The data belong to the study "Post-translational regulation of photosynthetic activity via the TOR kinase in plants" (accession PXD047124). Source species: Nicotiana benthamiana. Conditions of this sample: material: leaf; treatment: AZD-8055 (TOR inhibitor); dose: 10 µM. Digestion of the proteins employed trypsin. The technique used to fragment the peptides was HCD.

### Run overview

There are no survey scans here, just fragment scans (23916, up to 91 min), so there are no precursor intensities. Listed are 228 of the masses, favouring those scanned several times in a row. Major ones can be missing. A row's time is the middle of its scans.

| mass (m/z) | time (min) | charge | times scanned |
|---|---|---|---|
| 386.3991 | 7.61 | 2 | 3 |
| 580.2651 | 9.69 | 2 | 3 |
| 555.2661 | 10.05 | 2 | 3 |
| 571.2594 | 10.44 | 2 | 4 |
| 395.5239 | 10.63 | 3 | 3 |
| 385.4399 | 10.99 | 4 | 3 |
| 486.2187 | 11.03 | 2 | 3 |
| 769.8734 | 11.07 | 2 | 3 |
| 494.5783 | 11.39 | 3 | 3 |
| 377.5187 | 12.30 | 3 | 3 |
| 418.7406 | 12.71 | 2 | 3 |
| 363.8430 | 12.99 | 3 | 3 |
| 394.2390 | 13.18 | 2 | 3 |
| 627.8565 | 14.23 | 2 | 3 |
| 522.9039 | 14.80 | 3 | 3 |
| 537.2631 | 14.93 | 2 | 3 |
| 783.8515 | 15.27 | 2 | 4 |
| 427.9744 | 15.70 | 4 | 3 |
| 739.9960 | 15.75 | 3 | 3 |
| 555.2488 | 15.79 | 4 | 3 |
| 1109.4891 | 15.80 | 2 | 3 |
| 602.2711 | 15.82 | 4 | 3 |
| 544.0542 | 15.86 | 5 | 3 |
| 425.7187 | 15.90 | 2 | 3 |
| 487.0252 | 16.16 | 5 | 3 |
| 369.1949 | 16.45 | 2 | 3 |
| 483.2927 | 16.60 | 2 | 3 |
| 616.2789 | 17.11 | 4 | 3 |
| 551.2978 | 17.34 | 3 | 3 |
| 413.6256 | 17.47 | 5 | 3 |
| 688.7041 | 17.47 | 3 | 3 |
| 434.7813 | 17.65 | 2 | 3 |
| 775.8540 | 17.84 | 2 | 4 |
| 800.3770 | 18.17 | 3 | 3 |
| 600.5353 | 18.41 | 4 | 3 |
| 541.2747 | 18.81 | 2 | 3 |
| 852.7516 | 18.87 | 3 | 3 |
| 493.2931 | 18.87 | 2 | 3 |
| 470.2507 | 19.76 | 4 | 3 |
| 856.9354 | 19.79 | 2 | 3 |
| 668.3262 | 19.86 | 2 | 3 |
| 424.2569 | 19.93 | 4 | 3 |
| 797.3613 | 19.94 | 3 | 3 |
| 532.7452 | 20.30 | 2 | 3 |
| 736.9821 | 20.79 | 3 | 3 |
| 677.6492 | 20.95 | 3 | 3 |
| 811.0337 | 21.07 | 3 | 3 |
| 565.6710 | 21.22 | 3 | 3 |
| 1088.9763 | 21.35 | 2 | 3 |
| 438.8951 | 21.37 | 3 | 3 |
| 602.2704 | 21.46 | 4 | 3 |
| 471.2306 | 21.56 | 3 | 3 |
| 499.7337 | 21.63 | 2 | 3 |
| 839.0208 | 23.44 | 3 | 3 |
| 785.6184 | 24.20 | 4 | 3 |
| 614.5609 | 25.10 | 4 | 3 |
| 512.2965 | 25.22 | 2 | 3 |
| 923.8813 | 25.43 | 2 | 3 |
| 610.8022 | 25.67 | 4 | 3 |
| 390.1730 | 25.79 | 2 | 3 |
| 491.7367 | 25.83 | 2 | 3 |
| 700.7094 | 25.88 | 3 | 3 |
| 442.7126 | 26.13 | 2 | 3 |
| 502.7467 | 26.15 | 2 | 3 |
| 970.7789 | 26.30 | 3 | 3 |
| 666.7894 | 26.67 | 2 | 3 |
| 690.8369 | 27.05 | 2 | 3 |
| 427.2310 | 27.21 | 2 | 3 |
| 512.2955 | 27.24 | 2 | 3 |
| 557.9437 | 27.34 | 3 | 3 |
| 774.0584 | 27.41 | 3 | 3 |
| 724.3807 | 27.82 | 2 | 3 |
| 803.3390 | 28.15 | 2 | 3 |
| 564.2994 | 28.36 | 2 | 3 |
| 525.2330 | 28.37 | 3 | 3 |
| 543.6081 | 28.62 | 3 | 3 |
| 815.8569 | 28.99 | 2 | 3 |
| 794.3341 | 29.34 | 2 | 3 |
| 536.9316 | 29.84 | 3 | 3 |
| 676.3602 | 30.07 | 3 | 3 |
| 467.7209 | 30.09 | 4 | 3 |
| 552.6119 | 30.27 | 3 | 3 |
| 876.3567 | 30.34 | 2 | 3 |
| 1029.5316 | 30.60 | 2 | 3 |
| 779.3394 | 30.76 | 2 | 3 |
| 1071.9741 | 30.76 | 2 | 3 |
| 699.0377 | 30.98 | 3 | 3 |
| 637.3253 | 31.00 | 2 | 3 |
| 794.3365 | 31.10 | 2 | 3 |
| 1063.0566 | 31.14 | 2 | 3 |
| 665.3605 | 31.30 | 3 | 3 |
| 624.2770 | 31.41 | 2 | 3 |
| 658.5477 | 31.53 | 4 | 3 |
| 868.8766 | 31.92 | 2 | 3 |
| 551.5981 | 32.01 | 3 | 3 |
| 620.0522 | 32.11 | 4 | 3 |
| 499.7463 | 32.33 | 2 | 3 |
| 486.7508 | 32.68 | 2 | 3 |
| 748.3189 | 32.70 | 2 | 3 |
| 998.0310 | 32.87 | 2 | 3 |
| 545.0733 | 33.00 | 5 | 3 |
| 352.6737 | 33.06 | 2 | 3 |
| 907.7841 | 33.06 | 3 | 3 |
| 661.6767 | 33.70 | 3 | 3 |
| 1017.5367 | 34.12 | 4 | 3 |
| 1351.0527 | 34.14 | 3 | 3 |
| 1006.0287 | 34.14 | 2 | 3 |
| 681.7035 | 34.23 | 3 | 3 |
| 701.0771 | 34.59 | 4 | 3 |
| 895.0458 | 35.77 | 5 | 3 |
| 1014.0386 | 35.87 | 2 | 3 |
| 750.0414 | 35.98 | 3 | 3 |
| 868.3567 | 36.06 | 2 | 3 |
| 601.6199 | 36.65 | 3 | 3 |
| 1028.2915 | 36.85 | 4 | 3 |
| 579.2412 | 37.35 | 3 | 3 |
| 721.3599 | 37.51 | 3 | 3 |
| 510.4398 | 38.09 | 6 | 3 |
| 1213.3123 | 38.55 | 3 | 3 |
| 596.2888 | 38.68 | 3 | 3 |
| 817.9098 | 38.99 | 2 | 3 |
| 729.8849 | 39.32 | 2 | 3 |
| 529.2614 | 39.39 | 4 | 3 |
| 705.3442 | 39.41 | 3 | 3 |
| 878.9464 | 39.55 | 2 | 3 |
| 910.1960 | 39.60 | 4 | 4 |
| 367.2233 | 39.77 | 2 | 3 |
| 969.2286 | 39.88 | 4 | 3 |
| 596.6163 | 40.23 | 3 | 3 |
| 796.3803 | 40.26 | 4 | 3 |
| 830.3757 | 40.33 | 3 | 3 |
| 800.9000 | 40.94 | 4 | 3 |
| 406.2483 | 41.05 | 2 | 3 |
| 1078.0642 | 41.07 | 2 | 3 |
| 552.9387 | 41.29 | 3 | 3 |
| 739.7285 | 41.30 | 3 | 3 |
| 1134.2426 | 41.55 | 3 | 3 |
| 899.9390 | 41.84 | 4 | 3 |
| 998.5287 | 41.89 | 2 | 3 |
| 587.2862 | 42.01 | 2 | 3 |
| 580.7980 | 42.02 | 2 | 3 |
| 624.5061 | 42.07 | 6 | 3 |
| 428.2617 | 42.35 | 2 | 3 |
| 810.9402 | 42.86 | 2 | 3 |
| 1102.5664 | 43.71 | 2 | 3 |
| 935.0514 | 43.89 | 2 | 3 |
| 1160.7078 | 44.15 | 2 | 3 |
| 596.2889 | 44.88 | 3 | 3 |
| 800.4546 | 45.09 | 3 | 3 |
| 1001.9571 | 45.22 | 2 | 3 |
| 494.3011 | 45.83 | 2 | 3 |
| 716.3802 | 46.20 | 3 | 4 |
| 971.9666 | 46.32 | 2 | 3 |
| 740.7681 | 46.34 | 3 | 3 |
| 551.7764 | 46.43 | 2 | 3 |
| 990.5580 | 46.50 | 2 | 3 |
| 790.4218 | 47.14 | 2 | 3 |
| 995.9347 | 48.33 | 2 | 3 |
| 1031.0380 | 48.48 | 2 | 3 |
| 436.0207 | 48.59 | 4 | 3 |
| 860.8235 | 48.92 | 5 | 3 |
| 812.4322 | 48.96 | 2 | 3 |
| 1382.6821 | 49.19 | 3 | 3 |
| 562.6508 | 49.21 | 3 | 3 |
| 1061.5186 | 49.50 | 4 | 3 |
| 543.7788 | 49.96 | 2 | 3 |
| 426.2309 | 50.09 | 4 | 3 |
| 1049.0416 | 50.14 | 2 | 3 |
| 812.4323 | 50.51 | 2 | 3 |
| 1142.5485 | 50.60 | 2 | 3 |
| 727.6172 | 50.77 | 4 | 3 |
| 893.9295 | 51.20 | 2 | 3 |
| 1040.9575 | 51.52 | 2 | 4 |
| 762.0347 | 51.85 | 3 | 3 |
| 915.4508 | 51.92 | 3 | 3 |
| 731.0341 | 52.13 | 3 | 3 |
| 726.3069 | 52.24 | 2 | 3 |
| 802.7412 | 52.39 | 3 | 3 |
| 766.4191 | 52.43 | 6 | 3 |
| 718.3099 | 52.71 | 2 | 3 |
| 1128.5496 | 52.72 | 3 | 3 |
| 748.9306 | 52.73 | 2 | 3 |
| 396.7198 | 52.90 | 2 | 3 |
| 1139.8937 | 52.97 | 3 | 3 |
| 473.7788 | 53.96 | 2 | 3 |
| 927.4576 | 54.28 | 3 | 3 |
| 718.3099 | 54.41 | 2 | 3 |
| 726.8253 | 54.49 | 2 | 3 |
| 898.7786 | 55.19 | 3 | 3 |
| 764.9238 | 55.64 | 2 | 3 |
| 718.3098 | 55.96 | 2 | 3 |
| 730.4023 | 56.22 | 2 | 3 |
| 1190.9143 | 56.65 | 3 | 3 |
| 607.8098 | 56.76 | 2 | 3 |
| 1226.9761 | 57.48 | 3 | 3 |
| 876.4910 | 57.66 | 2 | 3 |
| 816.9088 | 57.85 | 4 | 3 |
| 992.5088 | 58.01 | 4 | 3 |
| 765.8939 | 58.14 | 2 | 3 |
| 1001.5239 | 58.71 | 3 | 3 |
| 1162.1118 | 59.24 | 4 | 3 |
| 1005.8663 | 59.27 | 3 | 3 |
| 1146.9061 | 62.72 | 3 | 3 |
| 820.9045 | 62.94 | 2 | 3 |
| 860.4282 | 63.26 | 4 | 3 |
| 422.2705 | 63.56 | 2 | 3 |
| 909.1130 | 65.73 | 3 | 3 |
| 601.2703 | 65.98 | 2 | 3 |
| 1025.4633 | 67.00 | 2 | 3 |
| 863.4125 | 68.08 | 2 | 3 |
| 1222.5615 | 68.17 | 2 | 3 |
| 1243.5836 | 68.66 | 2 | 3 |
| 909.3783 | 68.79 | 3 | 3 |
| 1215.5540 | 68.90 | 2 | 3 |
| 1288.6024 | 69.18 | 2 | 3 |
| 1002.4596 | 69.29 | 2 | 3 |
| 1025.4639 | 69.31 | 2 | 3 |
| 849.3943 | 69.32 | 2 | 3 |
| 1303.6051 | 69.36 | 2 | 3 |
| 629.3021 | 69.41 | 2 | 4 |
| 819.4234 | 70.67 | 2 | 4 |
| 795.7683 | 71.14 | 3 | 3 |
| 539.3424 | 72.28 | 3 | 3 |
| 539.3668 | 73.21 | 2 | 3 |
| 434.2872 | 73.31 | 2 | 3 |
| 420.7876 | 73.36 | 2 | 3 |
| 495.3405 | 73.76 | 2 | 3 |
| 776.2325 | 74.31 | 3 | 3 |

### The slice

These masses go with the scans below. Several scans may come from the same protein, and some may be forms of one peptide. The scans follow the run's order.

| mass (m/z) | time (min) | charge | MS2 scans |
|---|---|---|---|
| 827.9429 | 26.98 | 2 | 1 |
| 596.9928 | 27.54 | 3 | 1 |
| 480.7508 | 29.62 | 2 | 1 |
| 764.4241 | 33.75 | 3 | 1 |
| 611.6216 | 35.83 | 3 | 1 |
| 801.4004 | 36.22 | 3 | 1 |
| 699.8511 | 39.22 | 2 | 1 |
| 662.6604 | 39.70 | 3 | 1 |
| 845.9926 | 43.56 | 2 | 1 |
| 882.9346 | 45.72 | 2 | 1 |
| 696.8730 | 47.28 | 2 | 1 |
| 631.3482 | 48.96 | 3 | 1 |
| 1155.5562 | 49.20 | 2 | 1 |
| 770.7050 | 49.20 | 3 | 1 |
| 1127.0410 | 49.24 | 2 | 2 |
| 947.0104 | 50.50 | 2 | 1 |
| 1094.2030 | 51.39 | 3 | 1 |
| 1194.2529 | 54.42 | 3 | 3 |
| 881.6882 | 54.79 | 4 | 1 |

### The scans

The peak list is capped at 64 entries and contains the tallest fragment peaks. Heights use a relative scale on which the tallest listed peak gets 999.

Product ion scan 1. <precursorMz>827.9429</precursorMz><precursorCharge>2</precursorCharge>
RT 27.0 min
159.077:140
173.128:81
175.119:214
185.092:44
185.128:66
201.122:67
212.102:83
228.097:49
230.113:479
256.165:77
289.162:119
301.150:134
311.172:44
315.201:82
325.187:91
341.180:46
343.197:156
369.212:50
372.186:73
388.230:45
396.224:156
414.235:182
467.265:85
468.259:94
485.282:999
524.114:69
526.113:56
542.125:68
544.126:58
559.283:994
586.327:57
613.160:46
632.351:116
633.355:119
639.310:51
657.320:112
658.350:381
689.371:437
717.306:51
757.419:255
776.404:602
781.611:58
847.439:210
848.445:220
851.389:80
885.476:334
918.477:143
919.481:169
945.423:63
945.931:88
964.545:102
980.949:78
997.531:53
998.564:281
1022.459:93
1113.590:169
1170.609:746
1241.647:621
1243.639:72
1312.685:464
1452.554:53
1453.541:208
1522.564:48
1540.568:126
Annotated peaks:
175.119,y1 +R
559.283,y5
658.350,y6 +V
159.077,b2 +SA
230.113,b3 +A
997.531,b11
212.102,b3-H2O
311.172,b4-H2O
Proposed sequence: SAAVAAGDLQLVPASER [strong]
Source protein: PRKR-interacting protein 1 (LOC107789453, A0A1S3ZQU4, Nicotiana tabacum)

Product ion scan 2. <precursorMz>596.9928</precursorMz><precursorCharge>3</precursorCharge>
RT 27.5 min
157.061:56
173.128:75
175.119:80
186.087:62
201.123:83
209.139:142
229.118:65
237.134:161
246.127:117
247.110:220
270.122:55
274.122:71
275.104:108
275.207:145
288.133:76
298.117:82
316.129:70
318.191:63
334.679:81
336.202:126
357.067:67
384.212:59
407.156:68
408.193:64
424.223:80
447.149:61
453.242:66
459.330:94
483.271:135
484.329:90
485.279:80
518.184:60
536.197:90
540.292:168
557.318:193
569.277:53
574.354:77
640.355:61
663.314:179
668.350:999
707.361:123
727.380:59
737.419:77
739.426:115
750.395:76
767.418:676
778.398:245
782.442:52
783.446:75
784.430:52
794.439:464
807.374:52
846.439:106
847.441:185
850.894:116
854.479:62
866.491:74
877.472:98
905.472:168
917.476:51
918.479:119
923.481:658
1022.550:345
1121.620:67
Annotated peaks:
275.207,y2 +KK
459.330,y4 +AI
574.354,y5 +D
737.419,y6 +Y
794.439,y7 +G
923.481,y8 +E
1022.550,y9 +V
1121.620,y10 +V
727.380,y13++ +FGQ
237.134,b2 +HV
336.202,b3 +V
483.271,b4 +F
540.292,b5 +G
668.350,b6 +Q
334.679,b6++
767.418,b7 +V
384.212,b7++
866.491,b8 +V
905.472,y8-H2O
453.242,y8-H2O++
318.191,b3-H2O
750.395,b7-NH3
209.139,a2
640.355,a6
739.426,a7
186.087,int GQ
201.123,int VE-CO
229.118,int VE
407.156,int GYDA
Proposed sequence: HVVFGQVVEGYDAIKK [moderate]

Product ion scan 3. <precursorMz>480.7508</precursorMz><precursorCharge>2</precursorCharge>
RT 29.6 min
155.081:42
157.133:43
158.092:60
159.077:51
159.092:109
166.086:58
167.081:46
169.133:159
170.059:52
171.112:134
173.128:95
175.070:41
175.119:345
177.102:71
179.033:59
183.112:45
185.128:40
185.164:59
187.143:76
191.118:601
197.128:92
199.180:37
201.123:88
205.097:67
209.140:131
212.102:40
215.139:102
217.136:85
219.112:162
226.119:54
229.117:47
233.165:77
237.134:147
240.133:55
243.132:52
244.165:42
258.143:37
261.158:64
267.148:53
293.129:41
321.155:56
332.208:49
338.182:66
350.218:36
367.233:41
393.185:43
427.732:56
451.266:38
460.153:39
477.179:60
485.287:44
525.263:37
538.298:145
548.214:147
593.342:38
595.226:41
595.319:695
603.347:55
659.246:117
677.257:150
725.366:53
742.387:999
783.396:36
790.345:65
Annotated peaks:
175.119,y1 +R
338.182,y2 +Y
451.266,y3 +L
538.298,y4 +S
595.319,y5 +G
742.387,y6 +F
219.112,b2 +AF
158.092,y1-NH3
321.155,y2-NH3
725.366,y6-NH3
191.118,a2
173.128,int SL-CO
177.102,int FG-CO
183.112,int SL-H2O
201.123,int SL
205.097,int FG
240.133,int GSL-H2O
258.143,int GSL
Proposed sequence: AFFGSLYR [very strong]
Source protein: Probable 18S rRNA (Guanine-N(7))-methyltransferase (LOC104226947, A0A1U7WJB7, Nicotiana sylvestris)

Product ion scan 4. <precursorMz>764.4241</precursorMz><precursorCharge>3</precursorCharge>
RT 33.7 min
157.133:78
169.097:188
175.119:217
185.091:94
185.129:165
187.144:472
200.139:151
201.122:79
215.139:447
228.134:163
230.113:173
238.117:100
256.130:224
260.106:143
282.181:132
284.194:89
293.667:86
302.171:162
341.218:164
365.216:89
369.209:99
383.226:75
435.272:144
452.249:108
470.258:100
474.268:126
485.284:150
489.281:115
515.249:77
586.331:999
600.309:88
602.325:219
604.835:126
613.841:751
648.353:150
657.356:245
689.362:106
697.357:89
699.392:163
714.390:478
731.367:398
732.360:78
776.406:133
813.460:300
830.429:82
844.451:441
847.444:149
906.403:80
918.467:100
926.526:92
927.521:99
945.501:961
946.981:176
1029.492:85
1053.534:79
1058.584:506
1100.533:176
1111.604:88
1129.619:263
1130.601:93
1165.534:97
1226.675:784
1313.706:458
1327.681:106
Annotated peaks:
918.467,y18++
946.981,y19++ +G
185.129,b2 +IA
284.194,b3 +V
157.133,a2
Proposed sequence: IAVLGGSHGGFLTTHLIGQAPDK isolated at M+2 [very weak]
Source protein: acylaminoacyl-peptidase (LOC104224252, A0A1U7W287, Nicotiana sylvestris), if the peptide is right

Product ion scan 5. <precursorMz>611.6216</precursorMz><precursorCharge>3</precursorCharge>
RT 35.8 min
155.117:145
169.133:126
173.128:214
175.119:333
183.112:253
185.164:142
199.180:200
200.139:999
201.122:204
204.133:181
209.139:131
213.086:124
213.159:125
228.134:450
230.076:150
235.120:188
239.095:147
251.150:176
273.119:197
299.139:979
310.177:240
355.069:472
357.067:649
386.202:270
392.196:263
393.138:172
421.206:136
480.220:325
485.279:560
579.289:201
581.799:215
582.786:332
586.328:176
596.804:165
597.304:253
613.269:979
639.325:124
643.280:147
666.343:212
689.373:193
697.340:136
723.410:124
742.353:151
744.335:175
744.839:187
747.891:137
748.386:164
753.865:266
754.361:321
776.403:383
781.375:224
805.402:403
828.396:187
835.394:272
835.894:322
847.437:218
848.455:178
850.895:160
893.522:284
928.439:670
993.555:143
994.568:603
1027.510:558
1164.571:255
Annotated peaks:
310.177,y2 +YK
666.343,y5 +LDQ
781.375,y6 +D
928.439,y7 +F
1027.510,y8 +V
1164.571,y9 +H
582.786,y9++
639.325,y10++ +L
753.865,y12++ +ND
835.394,y13++ +Y
421.206,y3-NH3
299.139,a2
393.138,int YND
480.220,int NDLH
754.361,y12++ isotope
835.894,y13++ isotope
Proposed sequence: YYNDLHVFDLDQYK [very strong]
Source protein: Kelch domain-containing protein 4 (LOC104225714, A0A1U7WB50, Nicotiana sylvestris)

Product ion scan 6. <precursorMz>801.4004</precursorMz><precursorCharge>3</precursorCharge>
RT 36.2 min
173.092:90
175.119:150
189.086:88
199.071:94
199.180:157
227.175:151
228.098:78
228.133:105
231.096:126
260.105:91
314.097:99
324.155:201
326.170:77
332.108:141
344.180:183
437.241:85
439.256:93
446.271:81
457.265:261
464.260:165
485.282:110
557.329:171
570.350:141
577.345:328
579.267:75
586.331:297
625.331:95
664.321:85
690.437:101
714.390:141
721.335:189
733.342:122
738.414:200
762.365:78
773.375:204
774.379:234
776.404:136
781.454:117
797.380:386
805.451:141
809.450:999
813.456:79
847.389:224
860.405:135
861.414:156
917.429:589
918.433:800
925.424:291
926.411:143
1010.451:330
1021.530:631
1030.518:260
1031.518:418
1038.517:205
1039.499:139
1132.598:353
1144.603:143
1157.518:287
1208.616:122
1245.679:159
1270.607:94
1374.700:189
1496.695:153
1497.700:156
Annotated peaks:
733.342,y6
847.389,y7 +N
1010.451,y8 +Y
1157.518,y9 +F
579.267,y9++
1270.607,y10 +I
1496.695,y12 +PE
797.380,y13++ +P
625.331,b5
738.414,b6 +L
809.450,b7 +A
1132.598,b10 +PPE
1245.679,b11 +I
485.282,y4-H2O
781.454,a7
324.155,int PPE
437.241,int PPEI
1497.700,y12 isotope
Proposed sequence: (+42.01)-SRPELLAPPEIFYNDDEARK [strong]
Source protein: Probable 18S rRNA (Guanine-N(7))-methyltransferase (LOC104226947, A0A1U7WJB7, Nicotiana sylvestris)

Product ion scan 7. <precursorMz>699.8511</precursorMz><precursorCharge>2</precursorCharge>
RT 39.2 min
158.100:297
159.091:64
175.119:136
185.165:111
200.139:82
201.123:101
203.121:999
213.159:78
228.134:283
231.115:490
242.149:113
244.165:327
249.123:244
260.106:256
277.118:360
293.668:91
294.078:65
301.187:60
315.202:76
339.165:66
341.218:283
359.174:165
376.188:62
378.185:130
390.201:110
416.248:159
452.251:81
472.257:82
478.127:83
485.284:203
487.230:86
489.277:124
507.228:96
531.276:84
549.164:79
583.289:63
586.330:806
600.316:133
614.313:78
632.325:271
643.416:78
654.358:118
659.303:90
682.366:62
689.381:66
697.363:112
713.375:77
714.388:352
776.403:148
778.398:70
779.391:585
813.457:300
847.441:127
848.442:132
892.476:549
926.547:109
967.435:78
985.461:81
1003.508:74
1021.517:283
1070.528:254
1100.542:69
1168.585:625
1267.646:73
Annotated peaks:
244.165,y2 +PK
315.202,y3 +A
416.248,y4 +T
531.276,y5 +D
632.325,y6 +T
779.391,y7 +F
390.201,y7++
892.476,y8 +L
1021.517,y9 +E
1168.585,y10 +F
1267.646,y11 +V
231.115,b2 +MV
378.185,b3 +F
507.228,b4 +E
614.313,y6-H2O
1003.508,y9-H2O
203.121,a2
249.123,int FT
277.118,int FE
376.188,int VFE
Proposed sequence: MVFELFTDTAPK [moderate]

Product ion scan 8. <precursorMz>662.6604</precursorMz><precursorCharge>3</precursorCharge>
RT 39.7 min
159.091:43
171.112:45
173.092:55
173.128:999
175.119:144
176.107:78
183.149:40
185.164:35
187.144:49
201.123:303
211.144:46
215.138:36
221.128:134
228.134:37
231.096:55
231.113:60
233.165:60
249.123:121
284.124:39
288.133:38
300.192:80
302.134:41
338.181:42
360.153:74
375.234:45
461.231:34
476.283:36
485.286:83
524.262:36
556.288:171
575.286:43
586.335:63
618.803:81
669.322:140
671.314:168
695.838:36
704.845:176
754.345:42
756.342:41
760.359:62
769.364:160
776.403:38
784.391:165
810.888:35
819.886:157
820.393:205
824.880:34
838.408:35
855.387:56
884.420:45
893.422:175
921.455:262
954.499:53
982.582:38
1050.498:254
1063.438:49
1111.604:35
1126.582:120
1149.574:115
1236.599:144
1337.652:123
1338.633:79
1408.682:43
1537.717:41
Annotated peaks:
175.119,y1 +R
338.181,y2 +Y
556.288,y4 +AF
671.314,y5 +D
784.391,y6 +L
921.455,y7 +H
461.231,y7++
1050.498,y8 +E
1149.574,y9 +V
575.286,y9++
1236.599,y10 +S
618.803,y10++
1337.652,y11 +T
669.322,y11++
1408.682,y12 +A
704.845,y12++
1537.717,y13 +E
769.364,y13++
819.886,y14++ +T
893.422,y15++ +F
201.123,b2 +SI
695.838,y12-H2O++
760.359,y13-H2O++
810.888,y14-H2O++
884.420,y15-H2O++
173.128,a2
173.092,int AT
221.128,int FT-CO
231.096,int TE
231.113,int FT-H2O
249.123,int FT
284.124,int TEA-H2O
302.134,int TEA
820.393,y14++ isotope
Proposed sequence: SIFTEATSVEHLDAFYR [very strong]
Source protein: acylaminoacyl-peptidase (LOC104224252, A0A1U7W287, Nicotiana sylvestris)

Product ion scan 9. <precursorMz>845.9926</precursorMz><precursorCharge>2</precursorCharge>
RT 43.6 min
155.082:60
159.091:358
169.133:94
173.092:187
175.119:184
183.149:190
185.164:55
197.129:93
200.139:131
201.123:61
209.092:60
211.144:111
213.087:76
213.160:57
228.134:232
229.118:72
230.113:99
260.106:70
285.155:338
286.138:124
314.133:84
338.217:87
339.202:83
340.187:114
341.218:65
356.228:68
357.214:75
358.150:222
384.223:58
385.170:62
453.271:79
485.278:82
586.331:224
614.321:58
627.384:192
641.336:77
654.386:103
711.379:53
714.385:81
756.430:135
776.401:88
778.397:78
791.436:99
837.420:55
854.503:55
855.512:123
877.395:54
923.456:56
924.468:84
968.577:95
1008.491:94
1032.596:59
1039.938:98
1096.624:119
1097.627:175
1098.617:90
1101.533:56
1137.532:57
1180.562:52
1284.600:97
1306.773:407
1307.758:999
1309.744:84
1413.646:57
Annotated peaks:
175.119,y1 +R
627.384,y5
756.430,y6 +Q(+0.98)
968.577,y8 +LV
1097.627,y9 +E
1307.758,y11 +PI
654.386,y11++
228.134,b2 +IN
285.155,b3 +G
384.223,b4 +V
200.139,a2
356.228,a4
340.187,int PIE
453.271,int PIEL
Proposed sequence: INGVPIELVQ(+0.98)PEILR [very strong]
Source protein: 40S ribosomal protein S16-like (LOC104249571, A0A1U7YJR1, Nicotiana sylvestris)

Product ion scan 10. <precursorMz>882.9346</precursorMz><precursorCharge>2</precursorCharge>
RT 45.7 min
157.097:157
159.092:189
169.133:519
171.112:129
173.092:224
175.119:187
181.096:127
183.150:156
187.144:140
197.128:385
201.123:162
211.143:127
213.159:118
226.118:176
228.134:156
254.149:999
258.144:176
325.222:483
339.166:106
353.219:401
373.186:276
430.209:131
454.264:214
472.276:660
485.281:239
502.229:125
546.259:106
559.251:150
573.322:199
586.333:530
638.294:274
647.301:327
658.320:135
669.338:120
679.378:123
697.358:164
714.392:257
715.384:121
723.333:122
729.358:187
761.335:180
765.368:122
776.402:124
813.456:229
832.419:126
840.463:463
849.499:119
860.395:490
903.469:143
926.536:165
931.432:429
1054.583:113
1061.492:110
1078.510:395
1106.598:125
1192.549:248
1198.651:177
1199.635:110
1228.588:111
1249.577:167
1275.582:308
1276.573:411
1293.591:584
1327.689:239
Annotated peaks:
472.276,y5
573.322,y6 +T
761.335,b7
860.395,b8 +V
931.432,b9 +A
1078.510,b10 +F
1192.549,b11 +N
1293.591,b12 +T
201.123,y2-H2O
258.144,y3-H2O
454.264,y5-H2O
1275.582,b12-H2O
1276.573,b12-NH3
226.118,int AGP
254.149,int PVG
353.219,int PVGV
373.186,int PFQ
430.209,int GPFQ
502.229,int PFQE
Proposed sequence: MAGPFQEVAFNTPVGVT [strong]
Source protein: Peptidyl-prolyl cis-trans isomerase (LOC104233202, A0A1U7X1Z4, Nicotiana sylvestris)

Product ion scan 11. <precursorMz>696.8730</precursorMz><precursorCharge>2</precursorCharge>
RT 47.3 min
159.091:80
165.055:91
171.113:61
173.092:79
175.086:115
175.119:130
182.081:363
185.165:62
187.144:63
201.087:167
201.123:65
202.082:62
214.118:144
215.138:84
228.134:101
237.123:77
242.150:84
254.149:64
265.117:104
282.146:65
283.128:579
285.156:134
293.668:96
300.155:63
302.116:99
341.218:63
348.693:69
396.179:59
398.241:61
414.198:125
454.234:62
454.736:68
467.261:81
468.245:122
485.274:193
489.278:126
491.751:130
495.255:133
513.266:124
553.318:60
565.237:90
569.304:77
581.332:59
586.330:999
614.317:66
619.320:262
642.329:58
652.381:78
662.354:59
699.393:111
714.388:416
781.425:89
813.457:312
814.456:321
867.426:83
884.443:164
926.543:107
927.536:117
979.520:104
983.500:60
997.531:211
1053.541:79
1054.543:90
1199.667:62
Annotated peaks:
182.081,y1 +Y
283.128,y2 +T
201.087,b2 +EA
300.155,b3 +V
414.198,b4 +N
513.266,b5 +V
884.443,b9
997.531,b10 +L
265.117,y2-H2O
662.354,y6-H2O
282.146,b3-H2O
495.255,b5-H2O
867.426,b9-NH3
979.520,b10-H2O
173.092,a2
485.274,a5
285.156,int AVN
341.218,int NLL
398.241,int LGNL
Proposed sequence: EAVNVSLGNLLTY [very strong]
Source protein: Carbonic anhydrase, chloroplastic (P27141, Nicotiana tabacum)

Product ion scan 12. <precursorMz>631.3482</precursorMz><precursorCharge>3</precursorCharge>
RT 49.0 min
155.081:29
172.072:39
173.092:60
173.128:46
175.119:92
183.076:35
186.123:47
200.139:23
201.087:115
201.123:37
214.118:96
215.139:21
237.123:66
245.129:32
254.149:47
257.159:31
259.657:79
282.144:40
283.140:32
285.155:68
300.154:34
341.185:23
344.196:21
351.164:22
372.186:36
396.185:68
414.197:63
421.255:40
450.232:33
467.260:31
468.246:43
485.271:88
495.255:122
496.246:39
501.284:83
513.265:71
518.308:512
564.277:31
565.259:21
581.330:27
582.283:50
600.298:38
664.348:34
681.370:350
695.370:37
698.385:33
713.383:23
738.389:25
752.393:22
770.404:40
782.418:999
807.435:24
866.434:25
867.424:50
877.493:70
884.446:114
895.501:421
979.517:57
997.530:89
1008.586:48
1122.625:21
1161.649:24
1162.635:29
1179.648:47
Relative to scan 11, this peptide measures about 499.29 Da heavier. Shared peaks include scan 11's b2, b3, b4, b5, b9 and b10. Shifted by that mass: that scan's y1 to 681.370 (y5 here), y2 to 782.418 (y6 here).
Annotated peaks:
175.119,y1 +R
421.255,y3 +FV
518.308,y4 +P
259.657,y4++
681.370,y5 +Y
782.418,y6 +T
895.501,y7 +L
1008.586,y8 +L
1122.625,y9 +N
1179.648,y10 +G
201.087,b2 +EA
300.154,b3 +V
414.197,b4 +N
513.265,b5 +V
600.298,b6 +S
713.383,b7 +L
770.404,b8 +G
884.446,b9 +N
997.530,b10 +L
257.159,y2-NH3
501.284,y4-NH3
664.348,y5-NH3
877.493,y7-H2O
1161.649,y10-H2O
183.076,b2-H2O
282.144,b3-H2O
396.185,b4-H2O
495.255,b5-H2O
582.283,b6-H2O
695.370,b7-H2O
752.393,b8-H2O
866.434,b9-H2O
867.424,b9-NH3
979.517,b10-H2O
173.092,a2
485.271,a5
172.072,int GN
173.128,int SL-CO
186.123,int VN-CO
201.123,int SL
214.118,int VN
215.139,int LT
245.129,int PF
285.155,int AVN
344.196,int PFV
372.186,int SLGN
Proposed sequence: EAVNVSLGNLLTYPFVR [very strong]
Source protein: Carbonic anhydrase, chloroplastic (P27141, Nicotiana tabacum)

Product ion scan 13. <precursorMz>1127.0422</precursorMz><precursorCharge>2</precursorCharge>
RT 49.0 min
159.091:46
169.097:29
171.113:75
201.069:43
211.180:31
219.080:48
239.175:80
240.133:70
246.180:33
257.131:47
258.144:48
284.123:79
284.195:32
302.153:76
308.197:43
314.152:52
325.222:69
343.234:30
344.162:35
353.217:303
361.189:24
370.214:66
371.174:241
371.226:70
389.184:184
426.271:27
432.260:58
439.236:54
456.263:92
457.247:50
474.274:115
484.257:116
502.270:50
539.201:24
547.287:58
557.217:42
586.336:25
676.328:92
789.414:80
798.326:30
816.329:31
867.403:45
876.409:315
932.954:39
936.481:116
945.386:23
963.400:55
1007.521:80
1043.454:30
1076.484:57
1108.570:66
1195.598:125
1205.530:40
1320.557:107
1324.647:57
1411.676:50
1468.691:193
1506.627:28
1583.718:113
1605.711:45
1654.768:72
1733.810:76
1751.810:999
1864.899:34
Annotated peaks:
246.180,y2 +VK
432.260,y3 +W
547.287,y4 +D
676.328,y5 +E
789.414,y6 +I
936.481,y7 +F
1007.521,y8 +A
1108.570,y9 +T
1195.598,y10 +S
1324.647,y11 +E
1411.676,y12 +S
1468.691,y13 +G
1583.718,y14 +D
1654.768,y15 +A
1751.810,y16 +P
876.409,y16++
1864.899,y17 +L
932.954,y17++
171.113,b2 +GL
302.153,b3 +M
389.184,b4 +S
502.270,b5 +L
1733.810,y16-H2O
867.403,y16-H2O++
371.174,b4-H2O
484.257,b5-H2O
361.189,a4
474.274,a5
169.097,int PA
201.069,int MS-H2O
219.080,int MS
284.123,int PAD
557.217,int PADGSE
159.091,W immonium
Proposed sequence: GLMSLPADGSESTAFIEDWVK [very strong]
Source protein: Carbonic anhydrase, chloroplastic (P27141, Nicotiana tabacum)

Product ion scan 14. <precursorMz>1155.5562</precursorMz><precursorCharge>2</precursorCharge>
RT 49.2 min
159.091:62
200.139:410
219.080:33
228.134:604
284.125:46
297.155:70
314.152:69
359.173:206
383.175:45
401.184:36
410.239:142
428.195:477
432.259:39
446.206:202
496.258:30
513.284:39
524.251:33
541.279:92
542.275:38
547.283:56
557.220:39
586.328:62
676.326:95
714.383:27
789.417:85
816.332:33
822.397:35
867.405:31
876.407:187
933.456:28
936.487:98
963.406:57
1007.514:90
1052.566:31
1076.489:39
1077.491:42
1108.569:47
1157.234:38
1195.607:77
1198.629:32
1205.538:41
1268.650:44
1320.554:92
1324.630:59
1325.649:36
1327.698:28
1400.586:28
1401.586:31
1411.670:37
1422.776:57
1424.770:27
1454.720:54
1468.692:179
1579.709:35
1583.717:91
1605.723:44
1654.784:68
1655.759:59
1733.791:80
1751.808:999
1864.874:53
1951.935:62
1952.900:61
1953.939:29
Relative to scan 13, the neutral mass is about 57.03 Da heavier. The peaks in common include that scan's y11, y12, y13, y14, y15, y16, y16++ and y17. Moved by the same mass: that scan's b2 to 228.134, b3 to 359.173, b4 to 446.206.
Annotated peaks:
432.259,y3 +WVK
547.283,y4 +D
676.326,y5 +E
789.417,y6 +I
936.487,y7 +F
1007.514,y8 +A
1108.569,y9 +T
1195.607,y10 +S
1324.630,y11 +E
1411.670,y12 +S
1468.692,y13 +G
1583.717,y14 +D
1654.784,y15 +A
1751.808,y16 +P
876.407,y16++
1864.874,y17 +L
1951.935,y18 +S
228.134,b2 +(+57.02)-GL
359.173,b3 +M
446.206,b4 +S
1733.791,y16-H2O
867.405,y16-H2O++
428.195,b4-H2O
541.279,b5-H2O
200.139,a2
219.080,int MS
284.125,int PAD
401.184,int DWV
557.220,int PADGSE
159.091,W immonium
Proposed sequence: (+57.02)-GLMSLPADGSESTAFIEDWVK [moderate]
Source protein: Carbonic anhydrase, chloroplastic (P27141, Nicotiana tabacum), if the peptide is right

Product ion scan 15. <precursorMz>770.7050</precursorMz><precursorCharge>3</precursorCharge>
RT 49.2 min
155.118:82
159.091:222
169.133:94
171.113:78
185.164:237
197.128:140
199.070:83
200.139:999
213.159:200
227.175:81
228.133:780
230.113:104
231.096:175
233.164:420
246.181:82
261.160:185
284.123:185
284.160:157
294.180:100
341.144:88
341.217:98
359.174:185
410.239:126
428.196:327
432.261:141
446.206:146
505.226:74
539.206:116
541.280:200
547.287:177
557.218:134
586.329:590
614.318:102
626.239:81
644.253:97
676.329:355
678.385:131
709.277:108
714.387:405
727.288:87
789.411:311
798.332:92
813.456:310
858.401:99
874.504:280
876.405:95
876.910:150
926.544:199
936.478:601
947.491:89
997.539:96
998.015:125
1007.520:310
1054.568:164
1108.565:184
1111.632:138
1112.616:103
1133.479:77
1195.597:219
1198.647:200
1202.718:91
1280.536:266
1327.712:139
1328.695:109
Compared with scan 13, the neutral mass is about 57.02 Da heavier. The peaks in common include scan 13's y4, y5, y6, y7, y8, y9, y10 and y16++. Moved by the same mass: that scan's b2 to 228.133, b3 to 359.174, b4 to 446.206.
Annotated peaks:
246.181,y2 +VK
432.261,y3 +W
547.287,y4 +D
676.329,y5 +E
789.411,y6 +I
936.478,y7 +F
1007.520,y8 +A
1108.565,y9 +T
1195.597,y10 +S
876.405,y16++
228.133,b2 +(+57.02)-GL
359.174,b3 +M
446.206,b4 +S
428.196,b4-H2O
541.280,b5-H2O
200.139,a2
233.164,int FI-CO
261.160,int FI
284.123,int PAD
341.144,int PADG
505.226,int FIED
557.218,int PADGSE
159.091,W immonium
876.910,y16++ isotope
Proposed sequence: (+57.02)-GLMSLPADGSESTAFIEDWVK [moderate]
Source protein: Carbonic anhydrase, chloroplastic (P27141, Nicotiana tabacum), if the peptide is right

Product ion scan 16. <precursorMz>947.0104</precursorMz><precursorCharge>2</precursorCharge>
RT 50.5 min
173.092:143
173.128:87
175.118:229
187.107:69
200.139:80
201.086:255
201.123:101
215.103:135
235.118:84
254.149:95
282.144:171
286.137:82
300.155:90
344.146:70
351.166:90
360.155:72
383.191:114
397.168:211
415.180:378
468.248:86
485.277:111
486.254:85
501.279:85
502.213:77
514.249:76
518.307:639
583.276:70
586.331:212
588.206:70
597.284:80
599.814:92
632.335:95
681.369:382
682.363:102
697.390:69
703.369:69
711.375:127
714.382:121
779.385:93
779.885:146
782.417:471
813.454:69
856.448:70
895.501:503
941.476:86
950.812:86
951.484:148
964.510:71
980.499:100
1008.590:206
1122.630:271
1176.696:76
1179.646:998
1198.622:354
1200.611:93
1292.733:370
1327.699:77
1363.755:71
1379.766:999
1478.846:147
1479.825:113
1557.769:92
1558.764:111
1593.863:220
Compared with scan 12, the neutral mass is about 0.98 Da heavier. Shared peaks include scan 12's y1, y4, y5, y6, y7, y8, y9 and y10. Moved by the same mass: that scan's b4 to 415.180, b5 to 514.249.
Annotated peaks:
175.118,y1 +R
518.307,y4 +PFV
681.369,y5 +Y
782.417,y6 +T
895.501,y7 +L
1008.590,y8 +L
1122.630,y9 +N
1179.646,y10 +G
1292.733,y11 +L
1379.766,y12 +S
1593.863,y14 +N(+0.98)V
201.086,b2 +EA
300.155,b3 +V
415.180,b4 +N(+0.98)
514.249,b5 +V
501.279,y4-NH3
282.144,b3-H2O
397.168,b4-H2O
583.276,b6-H2O
980.499,b10-H2O
173.092,a2
486.254,a5
173.128,int SL-CO
187.107,int VS
201.123,int SL
215.103,int VN(+0.98)
286.137,int AVN(+0.98)
Proposed sequence: EAVN(+0.98)VSLGNLLTYPFVR [very strong]
Source protein: Carbonic anhydrase, chloroplastic (P27141, Nicotiana tabacum)

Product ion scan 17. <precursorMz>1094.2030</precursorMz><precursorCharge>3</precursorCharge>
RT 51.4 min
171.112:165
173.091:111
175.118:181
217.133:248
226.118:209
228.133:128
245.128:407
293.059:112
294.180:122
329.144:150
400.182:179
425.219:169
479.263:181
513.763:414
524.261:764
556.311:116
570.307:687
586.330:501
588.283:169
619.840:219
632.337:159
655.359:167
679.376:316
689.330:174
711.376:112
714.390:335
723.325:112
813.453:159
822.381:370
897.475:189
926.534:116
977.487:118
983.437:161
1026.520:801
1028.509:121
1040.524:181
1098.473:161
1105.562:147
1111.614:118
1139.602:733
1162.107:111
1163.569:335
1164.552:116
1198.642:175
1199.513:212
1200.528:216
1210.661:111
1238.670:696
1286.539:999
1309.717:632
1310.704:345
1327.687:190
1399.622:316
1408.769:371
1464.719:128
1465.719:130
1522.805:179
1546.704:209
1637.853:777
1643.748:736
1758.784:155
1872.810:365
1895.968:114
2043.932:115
Annotated peaks:
294.180,y2 +FK
425.219,y3 +M
588.283,y4 +Y
689.330,y5 +T
983.437,y7 +YM
1098.473,y8 +D
1199.513,y9 +T
1286.539,y10 +S
1399.622,y11 +I
1546.704,y12 +F
1643.748,y13 +P
822.381,y13++
1758.784,y14 +D
1872.810,y15 +N
171.112,b2 +VA
897.475,b8
1026.520,b9 +E
513.763,b9++
1139.602,b10 +L
570.307,b10++
1238.670,b11 +V
619.840,b11++
1309.717,b12 +A
655.359,b12++
1408.769,b13 +V
1522.805,b14 +N
1637.853,b15 +D
1111.614,a10
217.133,int PF-CO
245.128,int PF
329.144,int VND
400.182,int AVND
Proposed sequence: VALQRDDVELVAVNDPFISTDYMTYMFK [very strong]
Source protein: Glyceraldehyde-3-phosphate dehydrogenase, cytosolic (GAPC, P09094, Nicotiana tabacum)

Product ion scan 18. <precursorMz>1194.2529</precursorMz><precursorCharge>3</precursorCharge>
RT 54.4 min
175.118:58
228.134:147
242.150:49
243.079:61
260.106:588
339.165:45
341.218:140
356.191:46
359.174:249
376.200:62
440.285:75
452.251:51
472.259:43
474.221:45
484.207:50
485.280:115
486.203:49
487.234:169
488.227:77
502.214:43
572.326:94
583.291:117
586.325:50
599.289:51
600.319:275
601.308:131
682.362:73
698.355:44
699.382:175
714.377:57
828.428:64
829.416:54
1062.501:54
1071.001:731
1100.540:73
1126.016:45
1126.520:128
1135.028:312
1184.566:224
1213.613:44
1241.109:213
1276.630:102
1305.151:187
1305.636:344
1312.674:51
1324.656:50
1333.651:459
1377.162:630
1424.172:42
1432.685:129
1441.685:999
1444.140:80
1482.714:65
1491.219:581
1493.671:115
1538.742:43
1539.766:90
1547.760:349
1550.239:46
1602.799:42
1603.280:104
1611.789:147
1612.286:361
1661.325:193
Annotated peaks: -
Proposed sequence: none found

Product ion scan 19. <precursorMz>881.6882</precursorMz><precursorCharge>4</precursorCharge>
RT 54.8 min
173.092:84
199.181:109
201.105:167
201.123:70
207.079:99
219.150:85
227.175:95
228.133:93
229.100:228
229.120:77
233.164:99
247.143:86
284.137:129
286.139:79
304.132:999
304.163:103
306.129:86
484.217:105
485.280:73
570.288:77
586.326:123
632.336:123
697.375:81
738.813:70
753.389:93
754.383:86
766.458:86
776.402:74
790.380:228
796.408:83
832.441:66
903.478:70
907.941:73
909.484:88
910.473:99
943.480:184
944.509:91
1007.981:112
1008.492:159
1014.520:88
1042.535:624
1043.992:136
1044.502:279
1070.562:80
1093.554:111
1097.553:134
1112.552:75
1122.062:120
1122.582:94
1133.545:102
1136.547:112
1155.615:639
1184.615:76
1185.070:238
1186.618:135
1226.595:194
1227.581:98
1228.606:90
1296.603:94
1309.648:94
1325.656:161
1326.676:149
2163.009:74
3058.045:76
Annotated peaks:
753.389,y6
909.484,y8 +GV
1097.553,y10 +ST
1226.595,y11 +E
1325.656,y12 +V
907.941,y17++
943.480,y18++ +A
1007.981,y19++ +E
1136.547,y21++ +WA
1185.070,y22++ +P
790.380,y22+++
247.143,b2 +VF
304.163,b3 +G
1042.535,b9
1155.615,b10 +I
910.473,b17-H2O++
219.150,a2
484.217,int PWAE
Proposed sequence: VFGIRNPEEIPWAEAGADFVVESTGVFTDKDK [strong]
Source protein: Glyceraldehyde-3-phosphate dehydrogenase, cytosolic (GAPC, P09094, Nicotiana tabacum)

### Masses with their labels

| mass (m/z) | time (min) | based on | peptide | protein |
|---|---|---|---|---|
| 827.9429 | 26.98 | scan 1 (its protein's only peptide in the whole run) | SAAVAAGDLQLVPASER | PRKR-interacting protein 1 (A0A1S3ZQU4) (rests on one peptide) |
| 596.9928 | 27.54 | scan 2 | HVVFGQVVEGYDAIKK (uncertain) | - |
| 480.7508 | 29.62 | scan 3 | AFFGSLYR | Probable 18S rRNA (Guanine-N(7))-methyltransferase (A0A1U7WJB7) |
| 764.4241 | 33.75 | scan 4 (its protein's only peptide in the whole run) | IAVLGGSHGGFLTTHLIGQAPDK isolated at M+2 (only a guess) | acylaminoacyl-peptidase (A0A1U7W287), if the peptide is right (rests on one peptide) |
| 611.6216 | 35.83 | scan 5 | YYNDLHVFDLDQYK | Kelch domain-containing protein 4 (A0A1U7WB50) |
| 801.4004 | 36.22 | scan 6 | (+42.01)-SRPELLAPPEIFYNDDEARK | Probable 18S rRNA (Guanine-N(7))-methyltransferase (A0A1U7WJB7) |
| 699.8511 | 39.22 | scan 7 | MVFELFTDTAPK (uncertain) | - |
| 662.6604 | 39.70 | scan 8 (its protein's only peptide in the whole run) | SIFTEATSVEHLDAFYR | acylaminoacyl-peptidase (A0A1U7W287) (rests on one peptide) |
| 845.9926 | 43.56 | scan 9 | INGVPIELVQ(+0.98)PEILR | 40S ribosomal protein S16-like (A0A1U7YJR1) |
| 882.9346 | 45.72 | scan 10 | MAGPFQEVAFNTPVGVT | Peptidyl-prolyl cis-trans isomerase (A0A1U7X1Z4) |
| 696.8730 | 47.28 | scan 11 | EAVNVSLGNLLTY | Carbonic anhydrase, chloroplastic (P27141) |
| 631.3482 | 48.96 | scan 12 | EAVNVSLGNLLTYPFVR | Carbonic anhydrase, chloroplastic (P27141) |
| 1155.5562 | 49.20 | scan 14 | (+57.02)-GLMSLPADGSESTAFIEDWVK (uncertain) | Carbonic anhydrase, chloroplastic (P27141), if the peptide is right |
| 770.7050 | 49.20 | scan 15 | (+57.02)-GLMSLPADGSESTAFIEDWVK (uncertain) | Carbonic anhydrase, chloroplastic (P27141), if the peptide is right |
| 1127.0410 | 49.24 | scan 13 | GLMSLPADGSESTAFIEDWVK | Carbonic anhydrase, chloroplastic (P27141) |
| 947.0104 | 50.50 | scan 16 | EAVN(+0.98)VSLGNLLTYPFVR | Carbonic anhydrase, chloroplastic (P27141) |
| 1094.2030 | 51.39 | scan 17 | VALQRDDVELVAVNDPFISTDYMTYMFK | GAPC |
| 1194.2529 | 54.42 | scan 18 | unknown | - |
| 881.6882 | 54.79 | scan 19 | VFGIRNPEEIPWAEAGADFVVESTGVFTDKDK | GAPC |

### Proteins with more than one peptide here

- Scans 3 and 6: 2 peptides of Probable 18S rRNA (Guanine-N(7))-methyltransferase (LOC104226947, A0A1U7WJB7, Nicotiana sylvestris). These scans cover residues 2-21 and 141-148 of its 290 residues.
- Scans 11, 12, 13 and 16: 3 peptides of Carbonic anhydrase, chloroplastic (P27141, Nicotiana tabacum). These scans cover residues 220-240 and 268-284 of its 321 residues. Scans 14 and 15 may belong here too.
- Scans 17 and 19: 2 peptides of Glyceraldehyde-3-phosphate dehydrogenase, cytosolic (GAPC, P09094, Nicotiana tabacum). These scans cover residues 10-37 and 67-98 of its 326 residues.